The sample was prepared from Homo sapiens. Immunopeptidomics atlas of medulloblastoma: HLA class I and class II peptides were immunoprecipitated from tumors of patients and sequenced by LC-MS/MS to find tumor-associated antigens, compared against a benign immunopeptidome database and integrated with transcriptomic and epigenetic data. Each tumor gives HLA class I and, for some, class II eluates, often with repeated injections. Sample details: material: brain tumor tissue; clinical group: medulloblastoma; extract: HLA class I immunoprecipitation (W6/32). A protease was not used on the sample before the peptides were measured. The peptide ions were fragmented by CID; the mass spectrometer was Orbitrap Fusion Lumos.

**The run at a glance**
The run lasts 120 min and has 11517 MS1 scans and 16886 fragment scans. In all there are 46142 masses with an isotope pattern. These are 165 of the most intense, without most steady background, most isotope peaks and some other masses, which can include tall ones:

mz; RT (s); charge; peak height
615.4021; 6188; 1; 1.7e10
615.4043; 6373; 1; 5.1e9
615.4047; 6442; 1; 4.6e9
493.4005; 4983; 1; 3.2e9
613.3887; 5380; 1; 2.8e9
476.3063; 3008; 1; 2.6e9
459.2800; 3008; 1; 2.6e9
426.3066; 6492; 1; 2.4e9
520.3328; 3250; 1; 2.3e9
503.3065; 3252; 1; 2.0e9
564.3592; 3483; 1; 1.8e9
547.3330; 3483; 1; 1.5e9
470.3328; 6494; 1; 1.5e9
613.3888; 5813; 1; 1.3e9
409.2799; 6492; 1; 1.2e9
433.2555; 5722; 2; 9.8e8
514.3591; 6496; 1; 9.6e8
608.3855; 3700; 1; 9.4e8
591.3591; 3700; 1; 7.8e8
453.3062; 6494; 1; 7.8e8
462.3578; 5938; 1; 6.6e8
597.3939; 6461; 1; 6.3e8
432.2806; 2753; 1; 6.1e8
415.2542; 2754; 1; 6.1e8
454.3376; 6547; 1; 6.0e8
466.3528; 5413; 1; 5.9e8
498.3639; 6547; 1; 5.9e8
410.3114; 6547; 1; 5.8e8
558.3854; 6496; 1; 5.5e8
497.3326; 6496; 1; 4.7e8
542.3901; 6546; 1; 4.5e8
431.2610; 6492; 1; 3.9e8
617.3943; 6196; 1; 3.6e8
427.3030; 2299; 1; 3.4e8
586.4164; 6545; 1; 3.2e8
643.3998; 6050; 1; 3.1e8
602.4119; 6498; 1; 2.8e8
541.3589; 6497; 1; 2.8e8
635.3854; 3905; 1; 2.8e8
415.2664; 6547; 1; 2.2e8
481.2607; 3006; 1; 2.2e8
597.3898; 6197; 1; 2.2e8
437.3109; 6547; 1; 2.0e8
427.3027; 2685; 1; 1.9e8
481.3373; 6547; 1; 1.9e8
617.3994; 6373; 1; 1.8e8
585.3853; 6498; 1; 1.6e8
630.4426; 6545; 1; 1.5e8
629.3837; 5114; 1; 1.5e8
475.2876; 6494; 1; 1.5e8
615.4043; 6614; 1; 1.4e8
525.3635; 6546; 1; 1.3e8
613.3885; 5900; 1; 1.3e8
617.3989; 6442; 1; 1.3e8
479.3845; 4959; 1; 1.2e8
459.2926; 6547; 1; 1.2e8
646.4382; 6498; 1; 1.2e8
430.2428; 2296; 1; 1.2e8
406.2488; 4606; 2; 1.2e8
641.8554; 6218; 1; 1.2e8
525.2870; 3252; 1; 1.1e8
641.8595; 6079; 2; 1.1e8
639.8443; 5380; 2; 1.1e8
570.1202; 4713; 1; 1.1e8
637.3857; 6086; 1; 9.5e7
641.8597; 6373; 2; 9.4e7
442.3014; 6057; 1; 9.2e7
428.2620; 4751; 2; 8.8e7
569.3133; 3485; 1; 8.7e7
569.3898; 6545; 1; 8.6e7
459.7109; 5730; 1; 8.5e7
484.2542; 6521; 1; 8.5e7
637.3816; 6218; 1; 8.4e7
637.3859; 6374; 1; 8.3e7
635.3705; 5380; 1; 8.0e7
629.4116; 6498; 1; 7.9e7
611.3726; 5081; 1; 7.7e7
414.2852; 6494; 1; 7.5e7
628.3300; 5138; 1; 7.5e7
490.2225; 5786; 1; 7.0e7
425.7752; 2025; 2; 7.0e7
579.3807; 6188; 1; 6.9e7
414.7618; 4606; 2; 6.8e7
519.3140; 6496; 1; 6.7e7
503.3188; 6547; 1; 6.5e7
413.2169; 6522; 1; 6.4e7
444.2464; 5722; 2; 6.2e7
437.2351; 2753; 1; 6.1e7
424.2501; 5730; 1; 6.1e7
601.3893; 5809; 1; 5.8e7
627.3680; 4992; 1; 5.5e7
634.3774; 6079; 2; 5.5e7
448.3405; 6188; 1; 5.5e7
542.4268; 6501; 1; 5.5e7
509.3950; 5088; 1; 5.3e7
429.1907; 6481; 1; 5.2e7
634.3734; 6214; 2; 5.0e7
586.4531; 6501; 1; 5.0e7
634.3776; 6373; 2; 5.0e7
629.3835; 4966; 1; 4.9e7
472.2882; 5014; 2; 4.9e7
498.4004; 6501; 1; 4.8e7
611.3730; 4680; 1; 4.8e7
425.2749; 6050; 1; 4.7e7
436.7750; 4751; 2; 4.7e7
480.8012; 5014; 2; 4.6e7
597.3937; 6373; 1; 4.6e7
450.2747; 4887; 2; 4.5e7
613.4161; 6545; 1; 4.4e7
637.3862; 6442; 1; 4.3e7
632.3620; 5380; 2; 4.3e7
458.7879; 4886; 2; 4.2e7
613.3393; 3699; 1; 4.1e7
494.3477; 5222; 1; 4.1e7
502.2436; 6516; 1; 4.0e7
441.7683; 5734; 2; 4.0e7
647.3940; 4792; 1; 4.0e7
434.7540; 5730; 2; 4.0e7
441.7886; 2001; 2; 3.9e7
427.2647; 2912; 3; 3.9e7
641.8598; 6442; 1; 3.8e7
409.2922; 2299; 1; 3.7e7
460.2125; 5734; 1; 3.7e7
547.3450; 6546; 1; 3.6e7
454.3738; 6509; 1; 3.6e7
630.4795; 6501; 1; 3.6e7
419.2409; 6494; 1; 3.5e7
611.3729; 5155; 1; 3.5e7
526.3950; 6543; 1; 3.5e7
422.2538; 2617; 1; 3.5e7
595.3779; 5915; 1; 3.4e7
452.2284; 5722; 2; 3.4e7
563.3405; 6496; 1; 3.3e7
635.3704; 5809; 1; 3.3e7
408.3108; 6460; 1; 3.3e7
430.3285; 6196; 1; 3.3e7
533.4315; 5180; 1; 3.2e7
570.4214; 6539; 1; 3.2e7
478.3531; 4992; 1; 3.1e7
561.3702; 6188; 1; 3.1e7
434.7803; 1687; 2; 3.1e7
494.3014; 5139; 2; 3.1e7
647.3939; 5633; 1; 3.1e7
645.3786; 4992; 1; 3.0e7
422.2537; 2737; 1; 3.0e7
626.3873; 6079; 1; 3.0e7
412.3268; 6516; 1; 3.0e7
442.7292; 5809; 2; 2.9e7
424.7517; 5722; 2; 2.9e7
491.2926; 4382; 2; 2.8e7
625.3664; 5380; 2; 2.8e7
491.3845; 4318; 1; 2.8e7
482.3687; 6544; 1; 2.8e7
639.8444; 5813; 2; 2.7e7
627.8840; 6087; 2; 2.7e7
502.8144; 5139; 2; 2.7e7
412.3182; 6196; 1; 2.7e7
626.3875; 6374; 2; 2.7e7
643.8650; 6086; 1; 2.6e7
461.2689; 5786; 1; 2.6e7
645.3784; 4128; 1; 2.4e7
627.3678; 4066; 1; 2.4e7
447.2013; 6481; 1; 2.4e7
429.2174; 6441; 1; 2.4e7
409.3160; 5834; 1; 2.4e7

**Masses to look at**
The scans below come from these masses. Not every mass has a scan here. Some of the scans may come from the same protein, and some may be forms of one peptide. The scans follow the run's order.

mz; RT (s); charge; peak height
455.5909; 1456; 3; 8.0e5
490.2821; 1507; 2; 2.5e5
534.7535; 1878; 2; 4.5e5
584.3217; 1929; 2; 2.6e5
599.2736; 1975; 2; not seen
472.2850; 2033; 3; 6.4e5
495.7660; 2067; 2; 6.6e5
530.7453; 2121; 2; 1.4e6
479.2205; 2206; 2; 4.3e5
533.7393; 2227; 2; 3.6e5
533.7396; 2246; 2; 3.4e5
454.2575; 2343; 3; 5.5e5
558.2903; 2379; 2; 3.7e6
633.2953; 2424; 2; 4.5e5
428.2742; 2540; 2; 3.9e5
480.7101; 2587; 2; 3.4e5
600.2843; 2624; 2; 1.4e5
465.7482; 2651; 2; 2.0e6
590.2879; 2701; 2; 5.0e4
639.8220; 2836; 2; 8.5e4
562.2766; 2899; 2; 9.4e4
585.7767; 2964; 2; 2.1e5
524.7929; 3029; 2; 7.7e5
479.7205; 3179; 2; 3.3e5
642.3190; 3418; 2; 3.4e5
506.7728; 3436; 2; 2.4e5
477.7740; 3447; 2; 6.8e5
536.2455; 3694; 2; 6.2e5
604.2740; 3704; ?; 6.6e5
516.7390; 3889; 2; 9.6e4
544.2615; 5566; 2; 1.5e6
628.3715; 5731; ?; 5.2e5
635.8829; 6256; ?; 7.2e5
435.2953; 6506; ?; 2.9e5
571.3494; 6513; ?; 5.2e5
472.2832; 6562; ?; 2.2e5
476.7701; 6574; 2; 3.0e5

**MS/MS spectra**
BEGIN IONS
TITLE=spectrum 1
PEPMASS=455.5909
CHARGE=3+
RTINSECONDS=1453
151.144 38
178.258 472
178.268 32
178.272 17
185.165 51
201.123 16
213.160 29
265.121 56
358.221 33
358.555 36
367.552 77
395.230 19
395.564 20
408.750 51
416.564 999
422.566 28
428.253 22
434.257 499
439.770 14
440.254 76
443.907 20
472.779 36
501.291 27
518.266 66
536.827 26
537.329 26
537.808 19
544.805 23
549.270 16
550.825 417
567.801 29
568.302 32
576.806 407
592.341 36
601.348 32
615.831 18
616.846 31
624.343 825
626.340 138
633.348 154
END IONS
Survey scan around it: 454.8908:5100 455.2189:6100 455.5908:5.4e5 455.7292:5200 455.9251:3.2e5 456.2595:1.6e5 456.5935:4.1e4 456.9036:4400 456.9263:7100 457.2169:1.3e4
Peak annotations: 265.121: y2 +M[Oxidation]V | 549.270: y5 +QGV | 576.806: y10 2+ | 626.340: y11 2+ +V | 213.160: b2 +IV | 408.750: b7 2+ | 472.779: b8 2+ +Q | 501.291: b9 2+ +G | 550.825: b10 2+ +V | 624.343: b11 2+ +M[Oxidation] | 201.123: y2-CH4SO | 544.805: y10-CH4SO 2+ | 615.831: b11-NH3 2+ | 185.165: a2 | 434.257: prec-CH4SO 3+
Possible peptides:
1) IVGRPRHQGVM[Oxidation]V	99%

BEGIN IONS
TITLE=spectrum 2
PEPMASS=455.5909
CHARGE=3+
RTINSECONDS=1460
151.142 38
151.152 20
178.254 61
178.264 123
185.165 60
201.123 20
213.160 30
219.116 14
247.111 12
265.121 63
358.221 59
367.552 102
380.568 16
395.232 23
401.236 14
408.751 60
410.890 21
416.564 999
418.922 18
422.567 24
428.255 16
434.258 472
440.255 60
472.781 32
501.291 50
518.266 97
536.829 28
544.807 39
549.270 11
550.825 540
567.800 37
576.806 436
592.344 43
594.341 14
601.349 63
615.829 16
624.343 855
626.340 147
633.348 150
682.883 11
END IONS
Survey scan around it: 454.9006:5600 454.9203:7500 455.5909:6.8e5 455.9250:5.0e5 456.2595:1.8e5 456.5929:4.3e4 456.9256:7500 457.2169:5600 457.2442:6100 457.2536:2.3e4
The same precursor as scan 1 and at about the same time. The peaks in common include scan 1's b8 2+, b9 2+, b10 2+, b11 2+, y2, y5, y10 2+ and y11 2+.
Peak annotations: 265.121: y2 +M[Oxidation]V | 549.270: y5 +QGV | 576.806: y10 2+ | 626.340: y11 2+ +V | 213.160: b2 +IV | 408.751: b7 2+ | 472.781: b8 2+ +Q | 501.291: b9 2+ +G | 550.825: b10 2+ +V | 624.343: b11 2+ +M[Oxidation] | 201.123: y2-CH4SO | 247.111: y2-H2O | 544.807: y10-CH4SO 2+ | 594.341: y11-CH4SO 2+ | 615.829: b11-NH3 2+ | 185.165: a2 | 434.258: prec-CH4SO 3+ | 682.883: prec 2+
Possible peptides:
1) IVGRPRHQGVM[Oxidation]V	99%

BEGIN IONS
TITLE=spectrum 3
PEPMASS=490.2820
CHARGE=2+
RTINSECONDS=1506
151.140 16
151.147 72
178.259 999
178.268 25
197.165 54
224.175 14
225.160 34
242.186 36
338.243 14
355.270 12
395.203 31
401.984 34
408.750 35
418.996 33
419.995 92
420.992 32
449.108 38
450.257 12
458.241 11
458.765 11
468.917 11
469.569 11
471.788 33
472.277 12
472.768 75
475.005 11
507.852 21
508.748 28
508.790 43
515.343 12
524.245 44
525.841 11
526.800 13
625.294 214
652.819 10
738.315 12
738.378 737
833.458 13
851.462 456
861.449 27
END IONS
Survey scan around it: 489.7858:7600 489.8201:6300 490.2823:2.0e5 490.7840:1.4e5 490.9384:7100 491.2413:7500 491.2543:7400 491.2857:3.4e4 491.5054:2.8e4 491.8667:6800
Peak annotations: 395.203: y3 +RGY | 524.245: y4 +E | 625.294: y5 +T | 738.378: y6 +L | 851.462: y7 +I | 242.186: b2 +KI | 355.270: b3 +L | 833.458: y7-H2O | 224.175: b2-H2O | 225.160: b2-NH3 | 338.243: b3-NH3
Possible peptides:
1) KILTERGY	99%

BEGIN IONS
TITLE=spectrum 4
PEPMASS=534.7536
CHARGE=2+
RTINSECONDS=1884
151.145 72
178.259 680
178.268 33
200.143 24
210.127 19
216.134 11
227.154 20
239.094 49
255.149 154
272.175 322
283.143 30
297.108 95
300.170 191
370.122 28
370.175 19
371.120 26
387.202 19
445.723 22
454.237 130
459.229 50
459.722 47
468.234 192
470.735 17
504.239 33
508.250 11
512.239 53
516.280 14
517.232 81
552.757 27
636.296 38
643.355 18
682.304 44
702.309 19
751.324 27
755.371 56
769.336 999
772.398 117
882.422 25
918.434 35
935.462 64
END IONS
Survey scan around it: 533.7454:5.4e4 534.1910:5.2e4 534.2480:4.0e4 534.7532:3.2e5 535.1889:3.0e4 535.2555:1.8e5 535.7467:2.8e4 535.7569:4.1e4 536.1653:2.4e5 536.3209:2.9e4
Peak annotations: 297.108: y2 +YD | 682.304: y5 +KQE | 769.336: y6 +S | 882.422: y7 +I | 300.170: b2 +WI | 387.202: b3 +S | 643.355: b5 +KQ | 772.398: b6 +E | 935.462: b7 +Y | 468.234: b7 2+ | 751.324: y6-H2O | 755.371: b6-NH3 | 918.434: b7-NH3 | 459.229: b7-H2O 2+ | 459.722: b7-NH3 2+ | 272.175: a2 | 216.134: int(SK)
Possible peptides:
1) WISKQEYD	99%

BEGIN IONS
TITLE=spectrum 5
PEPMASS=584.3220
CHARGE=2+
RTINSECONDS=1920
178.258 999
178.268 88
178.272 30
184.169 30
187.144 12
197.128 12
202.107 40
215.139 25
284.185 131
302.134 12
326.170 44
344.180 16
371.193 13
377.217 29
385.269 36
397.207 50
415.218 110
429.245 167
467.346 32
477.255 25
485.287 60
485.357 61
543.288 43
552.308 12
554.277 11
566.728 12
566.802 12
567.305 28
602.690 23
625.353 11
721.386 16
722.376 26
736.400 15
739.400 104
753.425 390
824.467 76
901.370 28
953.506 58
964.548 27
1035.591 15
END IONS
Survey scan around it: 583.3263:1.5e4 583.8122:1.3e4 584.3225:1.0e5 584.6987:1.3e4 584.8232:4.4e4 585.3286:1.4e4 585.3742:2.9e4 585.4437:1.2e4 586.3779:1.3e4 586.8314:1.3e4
Peak annotations: 429.245: y4 | 543.288: y5 +N | 753.425: y7 +PL | 377.217: y7 2+ | 824.467: y8 +A | 953.506: y9 +E | 477.255: y9 2+ | 215.139: b2 +LT | 344.180: b3 +E | 415.218: b4 +A | 625.353: b6 +PL | 739.400: b7 +N | 964.548: b9 +PK | 1035.591: b10 +A | 736.400: y7-NH3 | 197.128: b2-H2O | 326.170: b3-H2O | 397.207: b4-H2O | 721.386: b7-H2O | 722.376: b7-NH3 | 187.144: a2 | 302.134: int(TEA)
Possible peptides:
1) LTEAPLNPKAN	99%

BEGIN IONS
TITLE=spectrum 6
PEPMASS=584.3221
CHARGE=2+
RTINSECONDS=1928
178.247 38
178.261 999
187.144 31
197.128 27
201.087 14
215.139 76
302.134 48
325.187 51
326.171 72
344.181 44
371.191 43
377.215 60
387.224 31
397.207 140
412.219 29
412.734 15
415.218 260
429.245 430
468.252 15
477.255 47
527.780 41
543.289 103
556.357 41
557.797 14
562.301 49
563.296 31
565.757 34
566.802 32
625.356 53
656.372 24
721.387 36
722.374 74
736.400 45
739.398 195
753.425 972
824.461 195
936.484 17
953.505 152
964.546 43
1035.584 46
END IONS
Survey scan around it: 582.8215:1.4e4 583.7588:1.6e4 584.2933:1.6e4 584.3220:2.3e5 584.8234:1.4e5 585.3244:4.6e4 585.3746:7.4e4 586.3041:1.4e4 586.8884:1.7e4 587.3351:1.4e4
Same precursor as scan 5 and at about the same time. Shared peaks include that scan's b10, y4, y5, y7, y7 2+, y8, y9 and y9 2+.
Peak annotations: 429.245: y4 | 543.289: y5 +N | 656.372: y6 +L | 753.425: y7 +P | 377.215: y7 2+ | 824.461: y8 +A | 412.734: y8 2+ | 953.505: y9 +E | 477.255: y9 2+ | 527.780: y10 2+ +T | 215.139: b2 +LT | 344.181: b3 +E | 415.218: b4 +A | 625.356: b6 +PL | 739.398: b7 +N | 964.546: b9 +PK | 1035.584: b10 +A | 412.219: y4-NH3 | 736.400: y7-NH3 | 936.484: y9-NH3 | 468.252: y9-H2O 2+ | 197.128: b2-H2O | 326.171: b3-H2O | 397.207: b4-H2O | 721.387: b7-H2O | 722.374: b7-NH3 | 187.144: a2 | 387.224: a4 | 201.087: int(EA) | 302.134: int(TEA) | 325.187: int(PLN)
Possible peptides:
1) LTEAPLNPKAN	99%

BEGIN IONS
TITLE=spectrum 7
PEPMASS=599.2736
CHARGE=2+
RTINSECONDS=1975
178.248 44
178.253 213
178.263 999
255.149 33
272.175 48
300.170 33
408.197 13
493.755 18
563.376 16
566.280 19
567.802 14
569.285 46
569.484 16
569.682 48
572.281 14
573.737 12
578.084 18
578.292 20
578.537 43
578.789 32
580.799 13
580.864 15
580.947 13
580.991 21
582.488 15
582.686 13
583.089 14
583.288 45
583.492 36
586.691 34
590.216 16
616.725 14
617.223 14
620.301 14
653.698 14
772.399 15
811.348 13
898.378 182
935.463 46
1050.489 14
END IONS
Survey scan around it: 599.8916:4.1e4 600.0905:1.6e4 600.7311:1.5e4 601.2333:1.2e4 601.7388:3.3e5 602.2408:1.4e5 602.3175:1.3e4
Compared with scan 4, the neutral mass is about 129.04 Da heavier. The peaks in common include scan 4's b2, b6 and b7. Moved by the same mass: that scan's y5 to 811.348 (y6 here), y6 to 898.378 (y7 here).
Peak annotations: 811.348: y6 | 898.378: y7 +S | 300.170: b2 +WI | 772.399: b6 | 935.463: b7 +Y | 1050.489: b8 +D | 272.175: a2
Possible peptides:
1) WISKQEYDE	99%

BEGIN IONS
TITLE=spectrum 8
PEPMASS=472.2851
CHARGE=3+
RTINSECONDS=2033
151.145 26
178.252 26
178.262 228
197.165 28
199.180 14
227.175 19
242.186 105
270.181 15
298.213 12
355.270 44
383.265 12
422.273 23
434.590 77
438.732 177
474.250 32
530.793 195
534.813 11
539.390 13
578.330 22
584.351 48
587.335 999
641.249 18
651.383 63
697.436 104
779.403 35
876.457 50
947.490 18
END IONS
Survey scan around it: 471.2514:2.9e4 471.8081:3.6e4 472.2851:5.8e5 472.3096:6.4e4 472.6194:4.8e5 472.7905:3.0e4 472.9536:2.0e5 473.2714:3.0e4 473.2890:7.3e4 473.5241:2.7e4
Peak annotations: 779.403: y6 | 876.457: y7 +P | 438.732: y7 2+ | 947.490: y8 +A | 474.250: y8 2+ | 530.793: y9 2+ +I | 587.335: y10 2+ +I | 651.383: y11 2+ +K | 434.590: y11 3+ | 242.186: b2 +IK | 355.270: b3 +I | 539.390: b5 +IA | 578.330: y10-H2O 2+ | 199.180: int(II-CO) | 227.175: int(II) | 298.213: int(IIA)
Possible peptides:
1) IKIIAPPERKYS	99%

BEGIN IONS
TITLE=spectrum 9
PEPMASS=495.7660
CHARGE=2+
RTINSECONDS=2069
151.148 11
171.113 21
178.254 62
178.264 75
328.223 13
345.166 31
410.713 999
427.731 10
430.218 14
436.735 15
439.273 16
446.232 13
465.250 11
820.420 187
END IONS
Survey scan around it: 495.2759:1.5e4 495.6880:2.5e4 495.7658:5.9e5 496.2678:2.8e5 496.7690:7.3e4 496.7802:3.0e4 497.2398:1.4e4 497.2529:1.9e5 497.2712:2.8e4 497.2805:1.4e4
Peak annotations: 328.223: y3 +PVL | 820.420: y7 | 410.713: y7 2+ | 446.232: y8 2+ +A | 171.113: b2 +VA | 430.218: b8 2+
Possible peptides:
1) VAPEEHPVL	99%

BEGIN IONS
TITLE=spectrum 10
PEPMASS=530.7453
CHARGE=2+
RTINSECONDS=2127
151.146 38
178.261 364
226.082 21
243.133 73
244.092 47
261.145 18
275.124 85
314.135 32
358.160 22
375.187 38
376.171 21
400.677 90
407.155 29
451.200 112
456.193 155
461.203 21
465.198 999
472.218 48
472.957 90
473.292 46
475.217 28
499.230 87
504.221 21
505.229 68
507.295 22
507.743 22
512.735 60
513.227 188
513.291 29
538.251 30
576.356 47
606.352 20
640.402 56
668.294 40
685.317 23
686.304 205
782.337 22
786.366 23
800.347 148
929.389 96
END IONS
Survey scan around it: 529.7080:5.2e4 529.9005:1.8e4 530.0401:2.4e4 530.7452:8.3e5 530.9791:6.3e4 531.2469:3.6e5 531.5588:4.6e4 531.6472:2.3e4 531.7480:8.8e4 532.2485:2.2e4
Peak annotations: 261.145: y2 +EL | 375.187: y3 +N | 538.251: y4 +Y | 685.317: y5 +F | 786.366: y6 +T | 275.124: b2 +HH | 376.171: b3 +T | 686.304: b5 +FY | 800.347: b6 +N | 400.677: b6 2+ | 929.389: b7 +E | 465.198: b7 2+ | 243.133: y2-H2O | 358.160: b3-H2O | 505.229: b4-H2O | 668.294: b5-H2O | 782.337: b6-H2O | 456.193: b7-H2O 2+ | 226.082: int(NE-H2O) | 244.092: int(NE) | 407.155: int(YNE)
Possible peptides:
1) HHTFYNEL	99%

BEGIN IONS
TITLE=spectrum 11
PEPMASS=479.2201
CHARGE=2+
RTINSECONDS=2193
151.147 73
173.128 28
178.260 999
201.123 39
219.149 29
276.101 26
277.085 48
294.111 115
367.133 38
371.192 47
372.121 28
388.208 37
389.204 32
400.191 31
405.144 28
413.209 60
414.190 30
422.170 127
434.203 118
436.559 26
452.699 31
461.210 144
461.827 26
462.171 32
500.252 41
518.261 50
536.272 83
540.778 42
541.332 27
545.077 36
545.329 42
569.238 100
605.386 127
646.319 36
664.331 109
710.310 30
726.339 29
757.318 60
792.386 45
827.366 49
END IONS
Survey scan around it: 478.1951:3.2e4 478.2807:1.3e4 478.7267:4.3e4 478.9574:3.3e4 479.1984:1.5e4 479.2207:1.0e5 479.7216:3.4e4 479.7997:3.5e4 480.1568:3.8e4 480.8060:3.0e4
Peak annotations: 294.111: y2 +QM[Oxidation] | 422.170: y3 +Q | 569.238: y4 +F | 757.318: y6 +ST | 201.123: b2 +SL | 389.204: b4 +ST | 536.272: b5 +F | 664.331: b6 +Q | 792.386: b7 +Q | 276.101: y2-H2O | 277.085: y2-NH3 | 405.144: y3-NH3 | 371.192: b4-H2O | 518.261: b5-H2O | 646.319: b6-H2O | 173.128: a2
Possible peptides:
1) SLSTFQQM[Oxidation]	99%

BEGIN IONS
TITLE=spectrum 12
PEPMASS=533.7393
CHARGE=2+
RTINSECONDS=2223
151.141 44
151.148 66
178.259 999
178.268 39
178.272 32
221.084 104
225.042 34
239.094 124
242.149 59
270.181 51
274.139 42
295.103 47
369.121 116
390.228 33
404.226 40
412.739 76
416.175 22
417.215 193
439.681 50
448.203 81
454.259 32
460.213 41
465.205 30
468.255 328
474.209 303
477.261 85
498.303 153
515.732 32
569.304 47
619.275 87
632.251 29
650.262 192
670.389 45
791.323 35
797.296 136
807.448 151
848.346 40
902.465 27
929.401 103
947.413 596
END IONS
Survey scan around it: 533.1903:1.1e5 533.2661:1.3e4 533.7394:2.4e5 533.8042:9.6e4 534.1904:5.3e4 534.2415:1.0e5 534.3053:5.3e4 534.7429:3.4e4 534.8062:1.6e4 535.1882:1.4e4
Peak annotations: 448.203: y5 | 650.262: y7 +DS | 797.296: y8 +M[Oxidation] | 270.181: b3 +GIV | 417.215: b4 +M[Oxidation] | 619.275: b6 +DS | 791.323: b8 +GD | 848.346: b9 +G | 947.413: b10 +V | 632.251: y7-H2O | 929.401: b10-H2O
Possible peptides:
1) GIVM[Oxidation]DSGDGVT	99%

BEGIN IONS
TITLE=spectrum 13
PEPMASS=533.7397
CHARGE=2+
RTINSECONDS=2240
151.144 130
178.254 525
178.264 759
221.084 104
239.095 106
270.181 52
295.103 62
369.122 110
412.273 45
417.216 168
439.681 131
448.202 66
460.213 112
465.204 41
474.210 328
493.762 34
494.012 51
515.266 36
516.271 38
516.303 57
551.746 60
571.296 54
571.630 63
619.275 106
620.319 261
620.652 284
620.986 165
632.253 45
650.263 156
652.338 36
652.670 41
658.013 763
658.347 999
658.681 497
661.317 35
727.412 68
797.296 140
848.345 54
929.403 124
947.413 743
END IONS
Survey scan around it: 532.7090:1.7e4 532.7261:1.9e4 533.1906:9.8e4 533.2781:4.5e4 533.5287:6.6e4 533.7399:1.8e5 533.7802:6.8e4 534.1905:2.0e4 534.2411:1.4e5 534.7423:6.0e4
Same precursor as scan 12 and at about the same time. The peaks in common include that scan's b3, b4, b6, b9, b10, y5, y7 and y8.
Peak annotations: 448.202: y5 | 650.263: y7 +DS | 797.296: y8 +M[Oxidation] | 270.181: b3 +GIV | 417.216: b4 +M[Oxidation] | 619.275: b6 +DS | 848.345: b9 +GDG | 947.413: b10 +V | 632.253: y7-H2O | 929.403: b10-H2O
Possible peptides:
1) GIVM[Oxidation]DSGDGVT	99%

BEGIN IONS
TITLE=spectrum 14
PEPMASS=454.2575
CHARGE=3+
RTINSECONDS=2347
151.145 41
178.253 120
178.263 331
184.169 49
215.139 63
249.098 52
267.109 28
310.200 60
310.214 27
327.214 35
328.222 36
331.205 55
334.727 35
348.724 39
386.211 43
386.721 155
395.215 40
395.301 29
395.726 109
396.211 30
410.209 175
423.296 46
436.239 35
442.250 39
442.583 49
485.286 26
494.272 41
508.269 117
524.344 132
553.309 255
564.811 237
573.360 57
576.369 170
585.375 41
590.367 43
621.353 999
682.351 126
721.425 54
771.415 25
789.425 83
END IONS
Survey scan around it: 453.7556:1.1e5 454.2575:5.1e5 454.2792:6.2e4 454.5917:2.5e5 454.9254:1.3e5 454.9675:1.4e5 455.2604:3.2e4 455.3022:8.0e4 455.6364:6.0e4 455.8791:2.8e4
Peak annotations: 327.214: b3 +RVA | 553.309: b5 +PE | 682.351: b6 +E | 410.209: b7 2+ +H | 508.269: b9 2+ +PV | 564.811: b10 2+ +L | 621.353: b11 2+ +L | 215.139: y2-H2O | 328.222: y3-H2O | 524.344: y5-H2O | 331.205: y6-H2O 2+ | 395.726: y7-H2O 2+ | 249.098: int(EH-H2O) | 267.109: int(EH) | 310.214: int(PVL) | 423.296: int(PVLL)
Possible peptides:
1) RVAPEEHPVLLT	99%

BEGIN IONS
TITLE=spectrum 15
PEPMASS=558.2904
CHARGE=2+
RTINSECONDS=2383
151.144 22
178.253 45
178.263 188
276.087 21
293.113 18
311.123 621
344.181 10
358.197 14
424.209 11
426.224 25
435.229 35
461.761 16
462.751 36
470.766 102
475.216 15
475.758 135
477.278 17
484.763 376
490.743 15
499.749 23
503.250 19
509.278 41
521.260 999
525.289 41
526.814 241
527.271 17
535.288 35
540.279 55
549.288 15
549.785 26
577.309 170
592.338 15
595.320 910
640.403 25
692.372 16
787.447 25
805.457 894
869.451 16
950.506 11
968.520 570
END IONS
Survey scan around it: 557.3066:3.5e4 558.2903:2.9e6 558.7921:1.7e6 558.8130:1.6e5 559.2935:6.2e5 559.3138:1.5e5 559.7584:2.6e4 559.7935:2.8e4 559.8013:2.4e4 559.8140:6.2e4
Peak annotations: 311.123: y2 +YE | 424.209: y3 +I | 521.260: y4 +P | 595.320: b6 | 692.372: b7 +P | 805.457: b8 +I | 968.520: b9 +Y | 484.763: b9 2+ | 293.113: y2-H2O | 503.250: y4-H2O | 577.309: b6-H2O | 787.447: b8-H2O | 950.506: b9-H2O | 475.758: b9-H2O 2+ | 549.288: prec-H2O 2+
Possible peptides:
1) GVTHTVPIYE	90%

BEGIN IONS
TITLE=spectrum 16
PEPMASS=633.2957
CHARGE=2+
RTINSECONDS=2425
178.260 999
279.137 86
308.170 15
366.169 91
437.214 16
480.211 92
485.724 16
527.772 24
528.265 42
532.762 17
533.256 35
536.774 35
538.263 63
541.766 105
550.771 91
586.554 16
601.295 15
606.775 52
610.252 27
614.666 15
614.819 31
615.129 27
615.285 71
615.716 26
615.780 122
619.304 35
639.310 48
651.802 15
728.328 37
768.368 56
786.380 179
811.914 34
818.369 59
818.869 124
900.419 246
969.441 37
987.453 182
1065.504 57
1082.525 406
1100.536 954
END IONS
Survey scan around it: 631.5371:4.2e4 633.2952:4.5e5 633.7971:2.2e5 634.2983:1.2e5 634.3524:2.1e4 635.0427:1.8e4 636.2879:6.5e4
Peak annotations: 279.137: y2 +IM[Oxidation] | 366.169: y3 +S | 480.211: y4 +N | 728.328: y6 +TF | 308.170: b3 +GIH | 437.214: b4 +E | 538.263: b5 +T | 639.310: b6 +T | 786.380: b7 +F | 900.419: b8 +N | 987.453: b9 +S | 1100.536: b10 +I | 550.771: b10 2+ | 610.252: y5-NH3 | 768.368: b7-H2O | 969.441: b9-H2O | 1082.525: b10-H2O | 541.766: b10-H2O 2+ | 601.295: prec-CH4SO 2+
Possible peptides:
1) GIHETTFNSIM[Oxidation]	99%

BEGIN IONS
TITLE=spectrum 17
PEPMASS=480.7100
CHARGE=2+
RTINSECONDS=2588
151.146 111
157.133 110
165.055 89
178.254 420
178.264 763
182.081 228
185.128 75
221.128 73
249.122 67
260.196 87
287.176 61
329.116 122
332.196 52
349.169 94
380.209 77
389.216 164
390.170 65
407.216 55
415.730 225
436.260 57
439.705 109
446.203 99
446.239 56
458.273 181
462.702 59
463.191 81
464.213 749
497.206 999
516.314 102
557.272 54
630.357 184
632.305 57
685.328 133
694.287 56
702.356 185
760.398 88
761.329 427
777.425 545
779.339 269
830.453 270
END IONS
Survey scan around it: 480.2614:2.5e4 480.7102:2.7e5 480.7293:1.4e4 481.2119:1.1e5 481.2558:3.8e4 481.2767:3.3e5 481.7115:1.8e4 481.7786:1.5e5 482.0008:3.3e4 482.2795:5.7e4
Peak annotations: 182.081: y1 +Y | 329.116: y2 +M[Oxidation] | 497.206: y4 +PA | 249.122: b2 +TF | 464.213: b4 +NT | 632.305: b6 +PA | 779.339: b7 +M[Oxidation] | 694.287: y6-H2O | 446.203: b4-H2O | 761.329: b7-H2O | 221.128: a2
Possible peptides:
1) TFNTPAM[Oxidation]Y	99%
Probably co-isolated: ALFNGAQKL, 2+, precursor 481.28. Ions: 185.128: b2 | 260.196: y2 | 332.196: b3 | 446.239: b4 | 516.314: y5 | 630.357: y6 | 702.356: b7 | 777.425: y7 | 830.453: b8

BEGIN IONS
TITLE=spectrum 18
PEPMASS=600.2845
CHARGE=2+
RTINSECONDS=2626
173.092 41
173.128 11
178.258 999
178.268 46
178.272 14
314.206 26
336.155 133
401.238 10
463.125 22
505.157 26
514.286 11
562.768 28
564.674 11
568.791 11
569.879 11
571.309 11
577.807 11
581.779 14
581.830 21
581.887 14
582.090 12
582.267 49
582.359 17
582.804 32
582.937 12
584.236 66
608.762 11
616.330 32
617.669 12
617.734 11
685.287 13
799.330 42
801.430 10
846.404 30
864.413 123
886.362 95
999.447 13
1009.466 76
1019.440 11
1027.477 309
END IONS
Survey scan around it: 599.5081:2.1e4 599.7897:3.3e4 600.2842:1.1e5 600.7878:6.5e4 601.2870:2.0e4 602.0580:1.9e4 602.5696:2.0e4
Peak annotations: 173.092: y2 +PG | 336.155: y3 +Y | 584.236: y5 +TM[Oxidation] | 685.287: y6 +T | 799.330: y8 +GG | 886.362: y9 +S | 999.447: y10 +L | 314.206: b3 +TVL | 401.238: b4 +S | 616.330: b7 +GGT | 864.413: b9 +TM[Oxidation] | 1027.477: b10 +Y | 846.404: b9-H2O | 1009.466: b10-H2O | 173.128: a2
Possible peptides:
1) TVLSGGTTM[Oxidation]YPG	99%

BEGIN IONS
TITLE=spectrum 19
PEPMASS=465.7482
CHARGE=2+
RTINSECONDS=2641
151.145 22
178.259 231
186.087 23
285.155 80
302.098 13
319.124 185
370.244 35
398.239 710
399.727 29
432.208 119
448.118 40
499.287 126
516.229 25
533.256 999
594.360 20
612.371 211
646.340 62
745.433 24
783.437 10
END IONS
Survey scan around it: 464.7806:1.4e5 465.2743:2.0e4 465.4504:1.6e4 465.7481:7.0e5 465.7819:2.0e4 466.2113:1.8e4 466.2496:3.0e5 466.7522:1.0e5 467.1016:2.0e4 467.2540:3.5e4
Peak annotations: 319.124: y3 +GNE | 432.208: y4 +I | 533.256: y5 +T | 646.340: y6 +I | 186.087: b2 +GQ | 285.155: b3 +V | 398.239: b4 +I | 499.287: b5 +T | 612.371: b6 +I | 783.437: b8 +GN | 302.098: y3-NH3 | 516.229: y5-NH3 | 594.360: b6-H2O | 370.244: a4
Possible peptides:
1) GQVITIGNE	99%

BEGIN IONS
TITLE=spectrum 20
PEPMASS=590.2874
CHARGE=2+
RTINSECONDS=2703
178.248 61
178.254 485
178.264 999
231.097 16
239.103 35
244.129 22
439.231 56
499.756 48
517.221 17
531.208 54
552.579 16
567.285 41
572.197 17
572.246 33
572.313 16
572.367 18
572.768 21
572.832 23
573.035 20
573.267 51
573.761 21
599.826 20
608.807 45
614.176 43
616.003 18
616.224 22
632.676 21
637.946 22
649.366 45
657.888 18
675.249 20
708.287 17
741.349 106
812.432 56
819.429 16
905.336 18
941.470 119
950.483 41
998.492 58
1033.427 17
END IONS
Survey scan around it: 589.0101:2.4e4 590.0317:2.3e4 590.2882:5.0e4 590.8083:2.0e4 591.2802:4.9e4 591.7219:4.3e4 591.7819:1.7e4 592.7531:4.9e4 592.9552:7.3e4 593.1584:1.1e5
Peak annotations: 239.103: y2 +GY | 531.208: y4 +YE | 741.349: y6 +PI | 439.231: b4 | 649.366: b6 +PI | 812.432: b7 +Y | 941.470: b8 +E | 998.492: b9 +G | 499.756: b9 2+
Possible peptides:
1) THTVPIYEGY	99%

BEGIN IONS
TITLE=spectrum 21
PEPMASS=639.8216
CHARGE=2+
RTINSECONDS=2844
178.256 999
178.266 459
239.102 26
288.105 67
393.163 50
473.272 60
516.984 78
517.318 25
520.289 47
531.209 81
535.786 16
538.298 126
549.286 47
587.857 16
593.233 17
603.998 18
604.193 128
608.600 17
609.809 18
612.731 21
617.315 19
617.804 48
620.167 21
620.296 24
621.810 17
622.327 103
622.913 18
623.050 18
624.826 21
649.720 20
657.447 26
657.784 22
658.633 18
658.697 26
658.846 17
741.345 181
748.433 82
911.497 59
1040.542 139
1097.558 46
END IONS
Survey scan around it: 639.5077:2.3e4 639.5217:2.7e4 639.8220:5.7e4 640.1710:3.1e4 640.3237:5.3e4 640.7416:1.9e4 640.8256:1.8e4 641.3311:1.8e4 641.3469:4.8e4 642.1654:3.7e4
Against scan 20, the neutral mass is about 99.07 Da heavier. Shared peaks include scan 20's y2, y4 and y6. Moved by the same mass: scan 20's b4 to 538.298 (b5 here), b6 to 748.433 (b7 here), b7 to 911.497 (b8 here), b8 to 1040.542 (b9 here), b9 to 1097.558 (b10 here).
Peak annotations: 239.102: y2 +GY | 531.209: y4 +YE | 741.345: y6 +PI | 538.298: b5 | 748.433: b7 +PI | 911.497: b8 +Y | 1040.542: b9 +E | 1097.558: b10 +G | 549.286: b10 2+ | 520.289: b5-H2O | 473.272: int(VPIY)
Possible peptides:
1) VTHTVPIYEGY	99%

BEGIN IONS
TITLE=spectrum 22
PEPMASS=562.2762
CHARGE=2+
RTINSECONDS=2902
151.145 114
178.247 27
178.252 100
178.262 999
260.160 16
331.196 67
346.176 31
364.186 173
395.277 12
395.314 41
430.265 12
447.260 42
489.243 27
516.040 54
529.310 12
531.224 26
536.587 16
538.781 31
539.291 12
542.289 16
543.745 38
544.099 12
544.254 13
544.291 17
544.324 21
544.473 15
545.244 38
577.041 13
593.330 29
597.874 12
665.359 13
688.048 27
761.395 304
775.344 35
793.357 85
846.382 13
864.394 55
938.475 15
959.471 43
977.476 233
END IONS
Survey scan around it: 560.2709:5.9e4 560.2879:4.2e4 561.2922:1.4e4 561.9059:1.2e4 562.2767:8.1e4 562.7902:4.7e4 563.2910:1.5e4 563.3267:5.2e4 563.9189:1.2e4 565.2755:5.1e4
Peak annotations: 260.160: y2 +IQ | 331.196: y3 +A | 430.265: y4 +V | 593.330: y5 +Y | 531.224: b5 | 793.357: b7 +YV | 864.394: b8 +A | 977.476: b9 +I | 775.344: b7-H2O | 846.382: b8-H2O | 959.471: b9-H2O | 447.260: int(YVAI)
Possible peptides:
1) NTPAM[Oxidation]YVAIQ	99%

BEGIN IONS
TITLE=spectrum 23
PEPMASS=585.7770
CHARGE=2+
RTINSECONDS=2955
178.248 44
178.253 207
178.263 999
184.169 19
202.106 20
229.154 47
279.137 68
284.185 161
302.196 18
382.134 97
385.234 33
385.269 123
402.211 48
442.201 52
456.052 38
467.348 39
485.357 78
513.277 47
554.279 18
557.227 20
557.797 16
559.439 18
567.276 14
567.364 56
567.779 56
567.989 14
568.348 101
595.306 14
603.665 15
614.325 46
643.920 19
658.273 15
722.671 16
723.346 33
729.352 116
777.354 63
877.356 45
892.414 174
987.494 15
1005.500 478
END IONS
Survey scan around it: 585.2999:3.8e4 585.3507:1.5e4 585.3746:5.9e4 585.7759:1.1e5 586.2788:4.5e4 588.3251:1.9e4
Peak annotations: 279.137: y2 +LM[Oxidation] | 442.201: y3 +Y | 557.227: y4 +D | 658.273: y5 +T | 513.277: b5 | 614.325: b6 +T | 729.352: b7 +D | 892.414: b8 +Y | 1005.500: b9 +L | 987.494: b9-H2O
Possible peptides:
1) AGRDLTDYLM[Oxidation]	99%

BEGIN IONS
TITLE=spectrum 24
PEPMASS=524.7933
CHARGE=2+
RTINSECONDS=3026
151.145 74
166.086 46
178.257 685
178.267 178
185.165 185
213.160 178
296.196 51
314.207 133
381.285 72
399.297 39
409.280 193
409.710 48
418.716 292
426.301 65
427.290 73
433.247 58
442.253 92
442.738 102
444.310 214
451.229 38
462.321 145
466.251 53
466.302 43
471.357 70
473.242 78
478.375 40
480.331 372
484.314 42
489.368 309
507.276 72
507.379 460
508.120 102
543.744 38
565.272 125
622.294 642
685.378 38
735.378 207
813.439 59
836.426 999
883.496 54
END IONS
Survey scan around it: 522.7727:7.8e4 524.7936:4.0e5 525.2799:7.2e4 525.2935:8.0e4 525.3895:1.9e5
Peak annotations: 166.086: y1 +F | 451.229: y3 +ER | 565.272: y4 +N | 622.294: y5 +G | 735.378: y6 +I | 836.426: y7 +T | 418.716: y7 2+ | 213.160: b2 +VI | 314.207: b3 +T | 427.290: b4 +I | 484.314: b5 +G | 883.496: b8 +NER | 442.253: b8 2+ | 409.710: y7-H2O 2+ | 466.251: y8-H2O 2+ | 296.196: b3-H2O | 409.280: b4-H2O | 466.302: b5-H2O | 433.247: b8-H2O 2+ | 185.165: a2 | 399.297: a4
Possible peptides:
1) VITIGNERF	99%

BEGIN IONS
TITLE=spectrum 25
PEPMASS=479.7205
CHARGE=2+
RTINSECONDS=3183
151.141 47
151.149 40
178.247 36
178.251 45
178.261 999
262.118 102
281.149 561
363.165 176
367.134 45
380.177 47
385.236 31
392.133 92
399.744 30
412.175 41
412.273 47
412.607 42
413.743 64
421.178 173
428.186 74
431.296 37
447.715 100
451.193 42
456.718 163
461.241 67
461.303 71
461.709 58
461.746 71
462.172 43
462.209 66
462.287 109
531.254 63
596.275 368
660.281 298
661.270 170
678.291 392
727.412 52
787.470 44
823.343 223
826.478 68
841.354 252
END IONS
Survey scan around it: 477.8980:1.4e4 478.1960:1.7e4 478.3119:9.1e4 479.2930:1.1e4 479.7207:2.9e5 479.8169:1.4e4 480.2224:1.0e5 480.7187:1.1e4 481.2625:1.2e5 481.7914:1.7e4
Peak annotations: 281.149: y2 +YV | 428.186: y3 +M[Oxidation] | 596.275: y5 +PA | 262.118: b2 +FN | 363.165: b3 +T | 531.254: b5 +PA | 678.291: b6 +M[Oxidation] | 841.354: b7 +Y | 660.281: b6-H2O | 661.270: b6-NH3 | 823.343: b7-H2O
Possible peptides:
1) FNTPAM[Oxidation]YV	99%

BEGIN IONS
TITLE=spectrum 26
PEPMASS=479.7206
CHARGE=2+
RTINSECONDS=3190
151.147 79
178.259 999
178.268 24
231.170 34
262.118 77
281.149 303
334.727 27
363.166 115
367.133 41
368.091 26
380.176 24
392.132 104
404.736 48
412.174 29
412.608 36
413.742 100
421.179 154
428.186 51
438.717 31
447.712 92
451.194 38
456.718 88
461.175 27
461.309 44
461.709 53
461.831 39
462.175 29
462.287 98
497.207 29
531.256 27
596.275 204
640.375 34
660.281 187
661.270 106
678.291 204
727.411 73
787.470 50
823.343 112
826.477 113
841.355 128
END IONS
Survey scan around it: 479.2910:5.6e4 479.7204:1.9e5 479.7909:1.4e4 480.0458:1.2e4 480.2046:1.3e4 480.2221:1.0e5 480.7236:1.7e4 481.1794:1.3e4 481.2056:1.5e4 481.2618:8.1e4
Same precursor as scan 25 and at about the same time. The peaks in common include that scan's b2, b3, b5, b6, b7, y2, y3 and y5.
Peak annotations: 281.149: y2 +YV | 428.186: y3 +M[Oxidation] | 596.275: y5 +PA | 262.118: b2 +FN | 363.166: b3 +T | 531.256: b5 +PA | 678.291: b6 +M[Oxidation] | 841.355: b7 +Y | 660.281: b6-H2O | 661.270: b6-NH3 | 823.343: b7-H2O
Possible peptides:
1) FNTPAM[Oxidation]YV	99%

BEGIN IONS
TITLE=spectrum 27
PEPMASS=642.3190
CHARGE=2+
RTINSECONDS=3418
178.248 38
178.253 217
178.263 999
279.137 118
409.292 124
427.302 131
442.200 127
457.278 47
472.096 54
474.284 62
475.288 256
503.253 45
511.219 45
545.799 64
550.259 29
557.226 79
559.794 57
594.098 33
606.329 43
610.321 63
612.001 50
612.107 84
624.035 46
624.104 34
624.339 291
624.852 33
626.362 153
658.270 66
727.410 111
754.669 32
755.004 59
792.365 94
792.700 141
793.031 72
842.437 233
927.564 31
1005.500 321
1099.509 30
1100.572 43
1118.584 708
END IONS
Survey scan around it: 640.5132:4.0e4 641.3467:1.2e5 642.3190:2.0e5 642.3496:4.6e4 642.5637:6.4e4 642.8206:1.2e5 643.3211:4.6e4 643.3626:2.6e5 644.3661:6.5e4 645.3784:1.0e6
Compared with scan 23, the neutral mass is about 113.08 Da heavier. Shared peaks include that scan's y2, y3, y4 and y5. Moved by the same mass: that scan's b5 to 626.362 (b6 here), b6 to 727.410 (b7 here), b7 to 842.437 (b8 here), b8 to 1005.500 (b9 here), b9 to 1118.584 (b10 here).
Peak annotations: 279.137: y2 +LM[Oxidation] | 442.200: y3 +Y | 557.226: y4 +D | 658.270: y5 +T | 1099.509: y9 | 550.259: y9 2+ | 626.362: b6 | 727.410: b7 +T | 842.437: b8 +D | 1005.500: b9 +Y | 503.253: b9 2+ | 1118.584: b10 +L | 559.794: b10 2+ | 1100.572: b10-H2O | 610.321: prec-CH4SO 2+
Possible peptides:
1) LAGRDLTDYLM[Oxidation]	99%

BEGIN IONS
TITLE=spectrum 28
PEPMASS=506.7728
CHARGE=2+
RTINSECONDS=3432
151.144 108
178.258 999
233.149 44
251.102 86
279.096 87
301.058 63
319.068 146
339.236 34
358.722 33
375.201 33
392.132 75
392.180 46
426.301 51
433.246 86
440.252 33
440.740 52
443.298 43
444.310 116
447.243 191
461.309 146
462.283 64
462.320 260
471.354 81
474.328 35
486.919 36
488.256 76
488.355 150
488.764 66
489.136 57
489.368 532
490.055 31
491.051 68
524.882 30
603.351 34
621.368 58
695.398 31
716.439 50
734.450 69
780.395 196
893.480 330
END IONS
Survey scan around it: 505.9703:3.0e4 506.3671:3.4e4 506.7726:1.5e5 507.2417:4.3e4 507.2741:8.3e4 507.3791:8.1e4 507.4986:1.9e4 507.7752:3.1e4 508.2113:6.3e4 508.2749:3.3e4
Peak annotations: 233.149: y2 +LT | 474.328: y4 +KI | 621.368: y5 +M[Oxidation] | 734.450: y6 +L | 279.096: b2 +DY | 392.180: b3 +L | 780.395: b6 +M[Oxidation]KI | 893.480: b7 +L | 447.243: b7 2+ | 603.351: y5-H2O | 716.439: y6-H2O | 358.722: y6-H2O 2+ | 440.252: y7-H2O 2+ | 251.102: a2
Possible peptides:
1) DYLM[Oxidation]KILT	99%

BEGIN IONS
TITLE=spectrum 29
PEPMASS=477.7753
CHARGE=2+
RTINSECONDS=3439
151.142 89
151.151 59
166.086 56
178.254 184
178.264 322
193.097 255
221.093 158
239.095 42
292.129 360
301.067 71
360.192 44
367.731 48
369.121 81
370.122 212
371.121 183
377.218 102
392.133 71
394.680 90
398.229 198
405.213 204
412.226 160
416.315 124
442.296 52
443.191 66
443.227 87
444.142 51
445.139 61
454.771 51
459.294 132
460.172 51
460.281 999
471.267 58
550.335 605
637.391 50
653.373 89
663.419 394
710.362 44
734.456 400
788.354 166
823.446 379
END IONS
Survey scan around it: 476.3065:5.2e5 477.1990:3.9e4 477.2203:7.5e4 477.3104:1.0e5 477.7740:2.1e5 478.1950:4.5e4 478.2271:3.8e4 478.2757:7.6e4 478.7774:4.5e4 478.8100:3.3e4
Peak annotations: 550.335: y5 | 663.419: y6 +L | 734.456: y7 +A | 367.731: y7 2+ | 221.093: b2 +GY | 292.129: b3 +A | 405.213: b4 +L | 710.362: b7 +PHA | 823.446: b8 +I | 412.226: b8 2+ | 193.097: a2 | 377.218: a4
Possible peptides:
1) GYALPHAIL	99%

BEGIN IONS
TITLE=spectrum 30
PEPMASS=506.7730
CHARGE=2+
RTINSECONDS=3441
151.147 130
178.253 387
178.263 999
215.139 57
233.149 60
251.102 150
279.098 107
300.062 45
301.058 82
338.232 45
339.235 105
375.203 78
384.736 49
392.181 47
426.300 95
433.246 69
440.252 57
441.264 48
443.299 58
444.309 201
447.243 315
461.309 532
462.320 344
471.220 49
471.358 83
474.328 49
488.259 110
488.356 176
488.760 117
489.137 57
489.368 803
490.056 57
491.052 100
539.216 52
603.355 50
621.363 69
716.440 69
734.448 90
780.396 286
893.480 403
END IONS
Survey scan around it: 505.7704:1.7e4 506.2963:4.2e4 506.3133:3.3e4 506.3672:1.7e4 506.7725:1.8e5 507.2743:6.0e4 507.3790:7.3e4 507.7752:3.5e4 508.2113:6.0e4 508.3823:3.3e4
Same precursor as scan 28 and at about the same time. Shared peaks include scan 28's b3, b6, b7, b7 2+, y2, y4, y5 and y6.
Peak annotations: 233.149: y2 +LT | 474.328: y4 +KI | 621.363: y5 +M[Oxidation] | 734.448: y6 +L | 279.098: b2 +DY | 392.181: b3 +L | 539.216: b4 +M[Oxidation] | 780.396: b6 +KI | 893.480: b7 +L | 447.243: b7 2+ | 215.139: y2-H2O | 603.355: y5-H2O | 716.440: y6-H2O | 440.252: y7-H2O 2+ | 251.102: a2
Possible peptides:
1) DYLM[Oxidation]KILT	99%

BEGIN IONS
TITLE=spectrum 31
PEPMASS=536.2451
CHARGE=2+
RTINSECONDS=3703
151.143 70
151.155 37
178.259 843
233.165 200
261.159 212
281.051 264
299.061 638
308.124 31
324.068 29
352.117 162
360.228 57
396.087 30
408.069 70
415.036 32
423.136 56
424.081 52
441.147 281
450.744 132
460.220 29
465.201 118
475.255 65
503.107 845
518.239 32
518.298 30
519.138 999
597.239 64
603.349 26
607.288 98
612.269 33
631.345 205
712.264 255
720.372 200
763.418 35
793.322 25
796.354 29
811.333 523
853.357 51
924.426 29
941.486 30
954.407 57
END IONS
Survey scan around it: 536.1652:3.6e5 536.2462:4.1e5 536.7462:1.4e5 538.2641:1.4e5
Peak annotations: 352.117: y3 +GM[Oxidation]E | 465.201: y4 +L | 612.269: y5 +F | 796.354: y7 +PS | 460.220: b4 | 607.288: b5 +F | 720.372: b6 +L | 924.426: b8 +GM[Oxidation]
Possible peptides:
1) FQPSFLGM[Oxidation]E	45%
2) FQPSFIGM[Oxidation]E	45%
These differ only by I and L, which have the same mass.

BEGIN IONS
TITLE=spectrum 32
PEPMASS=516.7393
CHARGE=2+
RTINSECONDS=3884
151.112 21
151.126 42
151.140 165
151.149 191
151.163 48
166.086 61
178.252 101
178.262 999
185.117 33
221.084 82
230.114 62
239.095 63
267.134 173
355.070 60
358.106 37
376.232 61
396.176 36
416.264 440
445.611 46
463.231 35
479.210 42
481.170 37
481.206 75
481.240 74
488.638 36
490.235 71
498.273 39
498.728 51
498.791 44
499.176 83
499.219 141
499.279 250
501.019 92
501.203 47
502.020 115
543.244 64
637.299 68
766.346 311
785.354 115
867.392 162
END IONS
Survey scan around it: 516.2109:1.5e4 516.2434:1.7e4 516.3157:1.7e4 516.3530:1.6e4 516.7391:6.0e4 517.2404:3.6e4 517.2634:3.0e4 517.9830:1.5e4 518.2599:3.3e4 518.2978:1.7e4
Peak annotations: 166.086: y1 +F | 267.134: y2 +T | 396.176: y3 +E | 543.244: y4 +F | 230.114: b2 +TQ | 490.235: b4 +IM[Oxidation] | 637.299: b5 +F | 766.346: b6 +E | 867.392: b7 +T | 785.354: y6-H2O
Possible peptides:
1) TQIM[Oxidation]FETF	99%

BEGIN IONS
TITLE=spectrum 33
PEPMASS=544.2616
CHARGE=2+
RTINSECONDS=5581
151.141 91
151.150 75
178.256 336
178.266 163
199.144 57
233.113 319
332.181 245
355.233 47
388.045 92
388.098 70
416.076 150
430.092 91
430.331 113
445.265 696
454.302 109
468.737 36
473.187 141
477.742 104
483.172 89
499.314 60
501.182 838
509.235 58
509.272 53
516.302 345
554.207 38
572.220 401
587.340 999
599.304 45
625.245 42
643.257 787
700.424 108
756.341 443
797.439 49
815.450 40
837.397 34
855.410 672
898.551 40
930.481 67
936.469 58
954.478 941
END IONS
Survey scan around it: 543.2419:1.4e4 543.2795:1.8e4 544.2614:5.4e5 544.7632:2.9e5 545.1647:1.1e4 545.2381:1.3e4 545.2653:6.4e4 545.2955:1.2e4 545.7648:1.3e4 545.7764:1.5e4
Peak annotations: 233.113: y2 +VD | 332.181: y3 +V | 445.265: y4 +L | 516.302: y5 +A | 587.340: y6 +A | 700.424: y7 +I | 815.450: y8 +D | 930.481: y9 +D | 388.098: b3 +[Acetyl]-DDD | 501.182: b4 +I | 572.220: b5 +A | 643.257: b6 +A | 756.341: b7 +L | 855.410: b8 +V | 954.478: b9 +V | 797.439: y8-H2O | 483.172: b4-H2O | 554.207: b5-H2O | 625.245: b6-H2O | 837.397: b8-H2O | 936.469: b9-H2O | 473.187: a4 | 199.144: int(VV) | 355.233: int(AALV)
Possible peptides:
1) [Acetyl]-DDDIAALVVD	99%

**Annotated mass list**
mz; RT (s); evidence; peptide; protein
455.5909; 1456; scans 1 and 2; IVGRPRHQGVM[Oxidation]V; ACTB (or a close relative)
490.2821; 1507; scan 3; KILTERGY; ACTB (or a close relative)
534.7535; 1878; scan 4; WISKQEYD; ACTB (or a close relative)
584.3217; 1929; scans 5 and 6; LTEAPLNPKAN; ACTB (or a close relative)
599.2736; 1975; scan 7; WISKQEYDE; ACTB (or a close relative)
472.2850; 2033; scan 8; IKIIAPPERKYS; ACTB (or a close relative)
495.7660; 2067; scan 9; VAPEEHPVL; ACTB (or a close relative)
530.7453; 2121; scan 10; HHTFYNEL; ACTB (or a close relative)
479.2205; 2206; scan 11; SLSTFQQM[Oxidation]; ACTB (or a close relative)
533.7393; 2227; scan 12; GIVM[Oxidation]DSGDGVT; ACTB (or a close relative)
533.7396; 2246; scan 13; GIVM[Oxidation]DSGDGVT; ACTB (or a close relative)
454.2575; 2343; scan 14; RVAPEEHPVLLT; ACTB (or a close relative)
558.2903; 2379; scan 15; GVTHTVPIYE; ACTB (or a close relative)
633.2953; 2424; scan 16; GIHETTFNSIM[Oxidation]; ACTB (or a close relative)
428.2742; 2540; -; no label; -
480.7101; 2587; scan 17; TFNTPAM[Oxidation]Y; ACTB (or a close relative)
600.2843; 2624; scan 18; TVLSGGTTM[Oxidation]YPG; ACTB (or a close relative)
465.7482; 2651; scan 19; GQVITIGNE; ACTB (or a close relative)
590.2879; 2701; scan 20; THTVPIYEGY; ACTB (or a close relative)
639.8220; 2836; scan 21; VTHTVPIYEGY; ACTB (or a close relative)
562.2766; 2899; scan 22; NTPAM[Oxidation]YVAIQ; ACTB (or a close relative)
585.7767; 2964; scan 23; AGRDLTDYLM[Oxidation]; ACTB (or a close relative)
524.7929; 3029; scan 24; VITIGNERF; ACTB (or a close relative)
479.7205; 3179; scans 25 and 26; FNTPAM[Oxidation]YV; ACTB (or a close relative)
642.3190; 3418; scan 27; LAGRDLTDYLM[Oxidation]; ACTB (or a close relative)
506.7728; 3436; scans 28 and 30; DYLM[Oxidation]KILT; ACTB (or a close relative)
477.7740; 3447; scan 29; GYALPHAIL; ACTB (or a close relative)
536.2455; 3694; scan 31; FQPSFLGM[Oxidation]E (I or L uncertain); ACTB (or a close relative)
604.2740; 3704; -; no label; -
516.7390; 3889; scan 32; TQIM[Oxidation]FETF; ACTB (or a close relative)
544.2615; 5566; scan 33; [Acetyl]-DDDIAALVVD; ACTB
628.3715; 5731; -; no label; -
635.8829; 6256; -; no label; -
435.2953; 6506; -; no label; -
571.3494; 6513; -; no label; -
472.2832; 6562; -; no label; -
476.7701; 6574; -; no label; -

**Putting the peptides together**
- Scans 1, 2, 3, 4, 5, 6, 7, 8, 9, 10, 11, 12, 13, 14, 15, 16, 17, 18, 19, 20, 21, 22, 23, 24, 25, 26, 27, 28, 29, 30, 31, 32 and 33: 28 peptides of Actin, cytoplasmic 1 (ACTB, P60709). These scans cover residues 2-11, 34-45, 87-115, 120-137, 150-176, 180-198, 245-255, 262-270, 273-283, 297-308, 327-338 and 348-364 of its 375 residues. 27 of the peptides could also come from a close relative.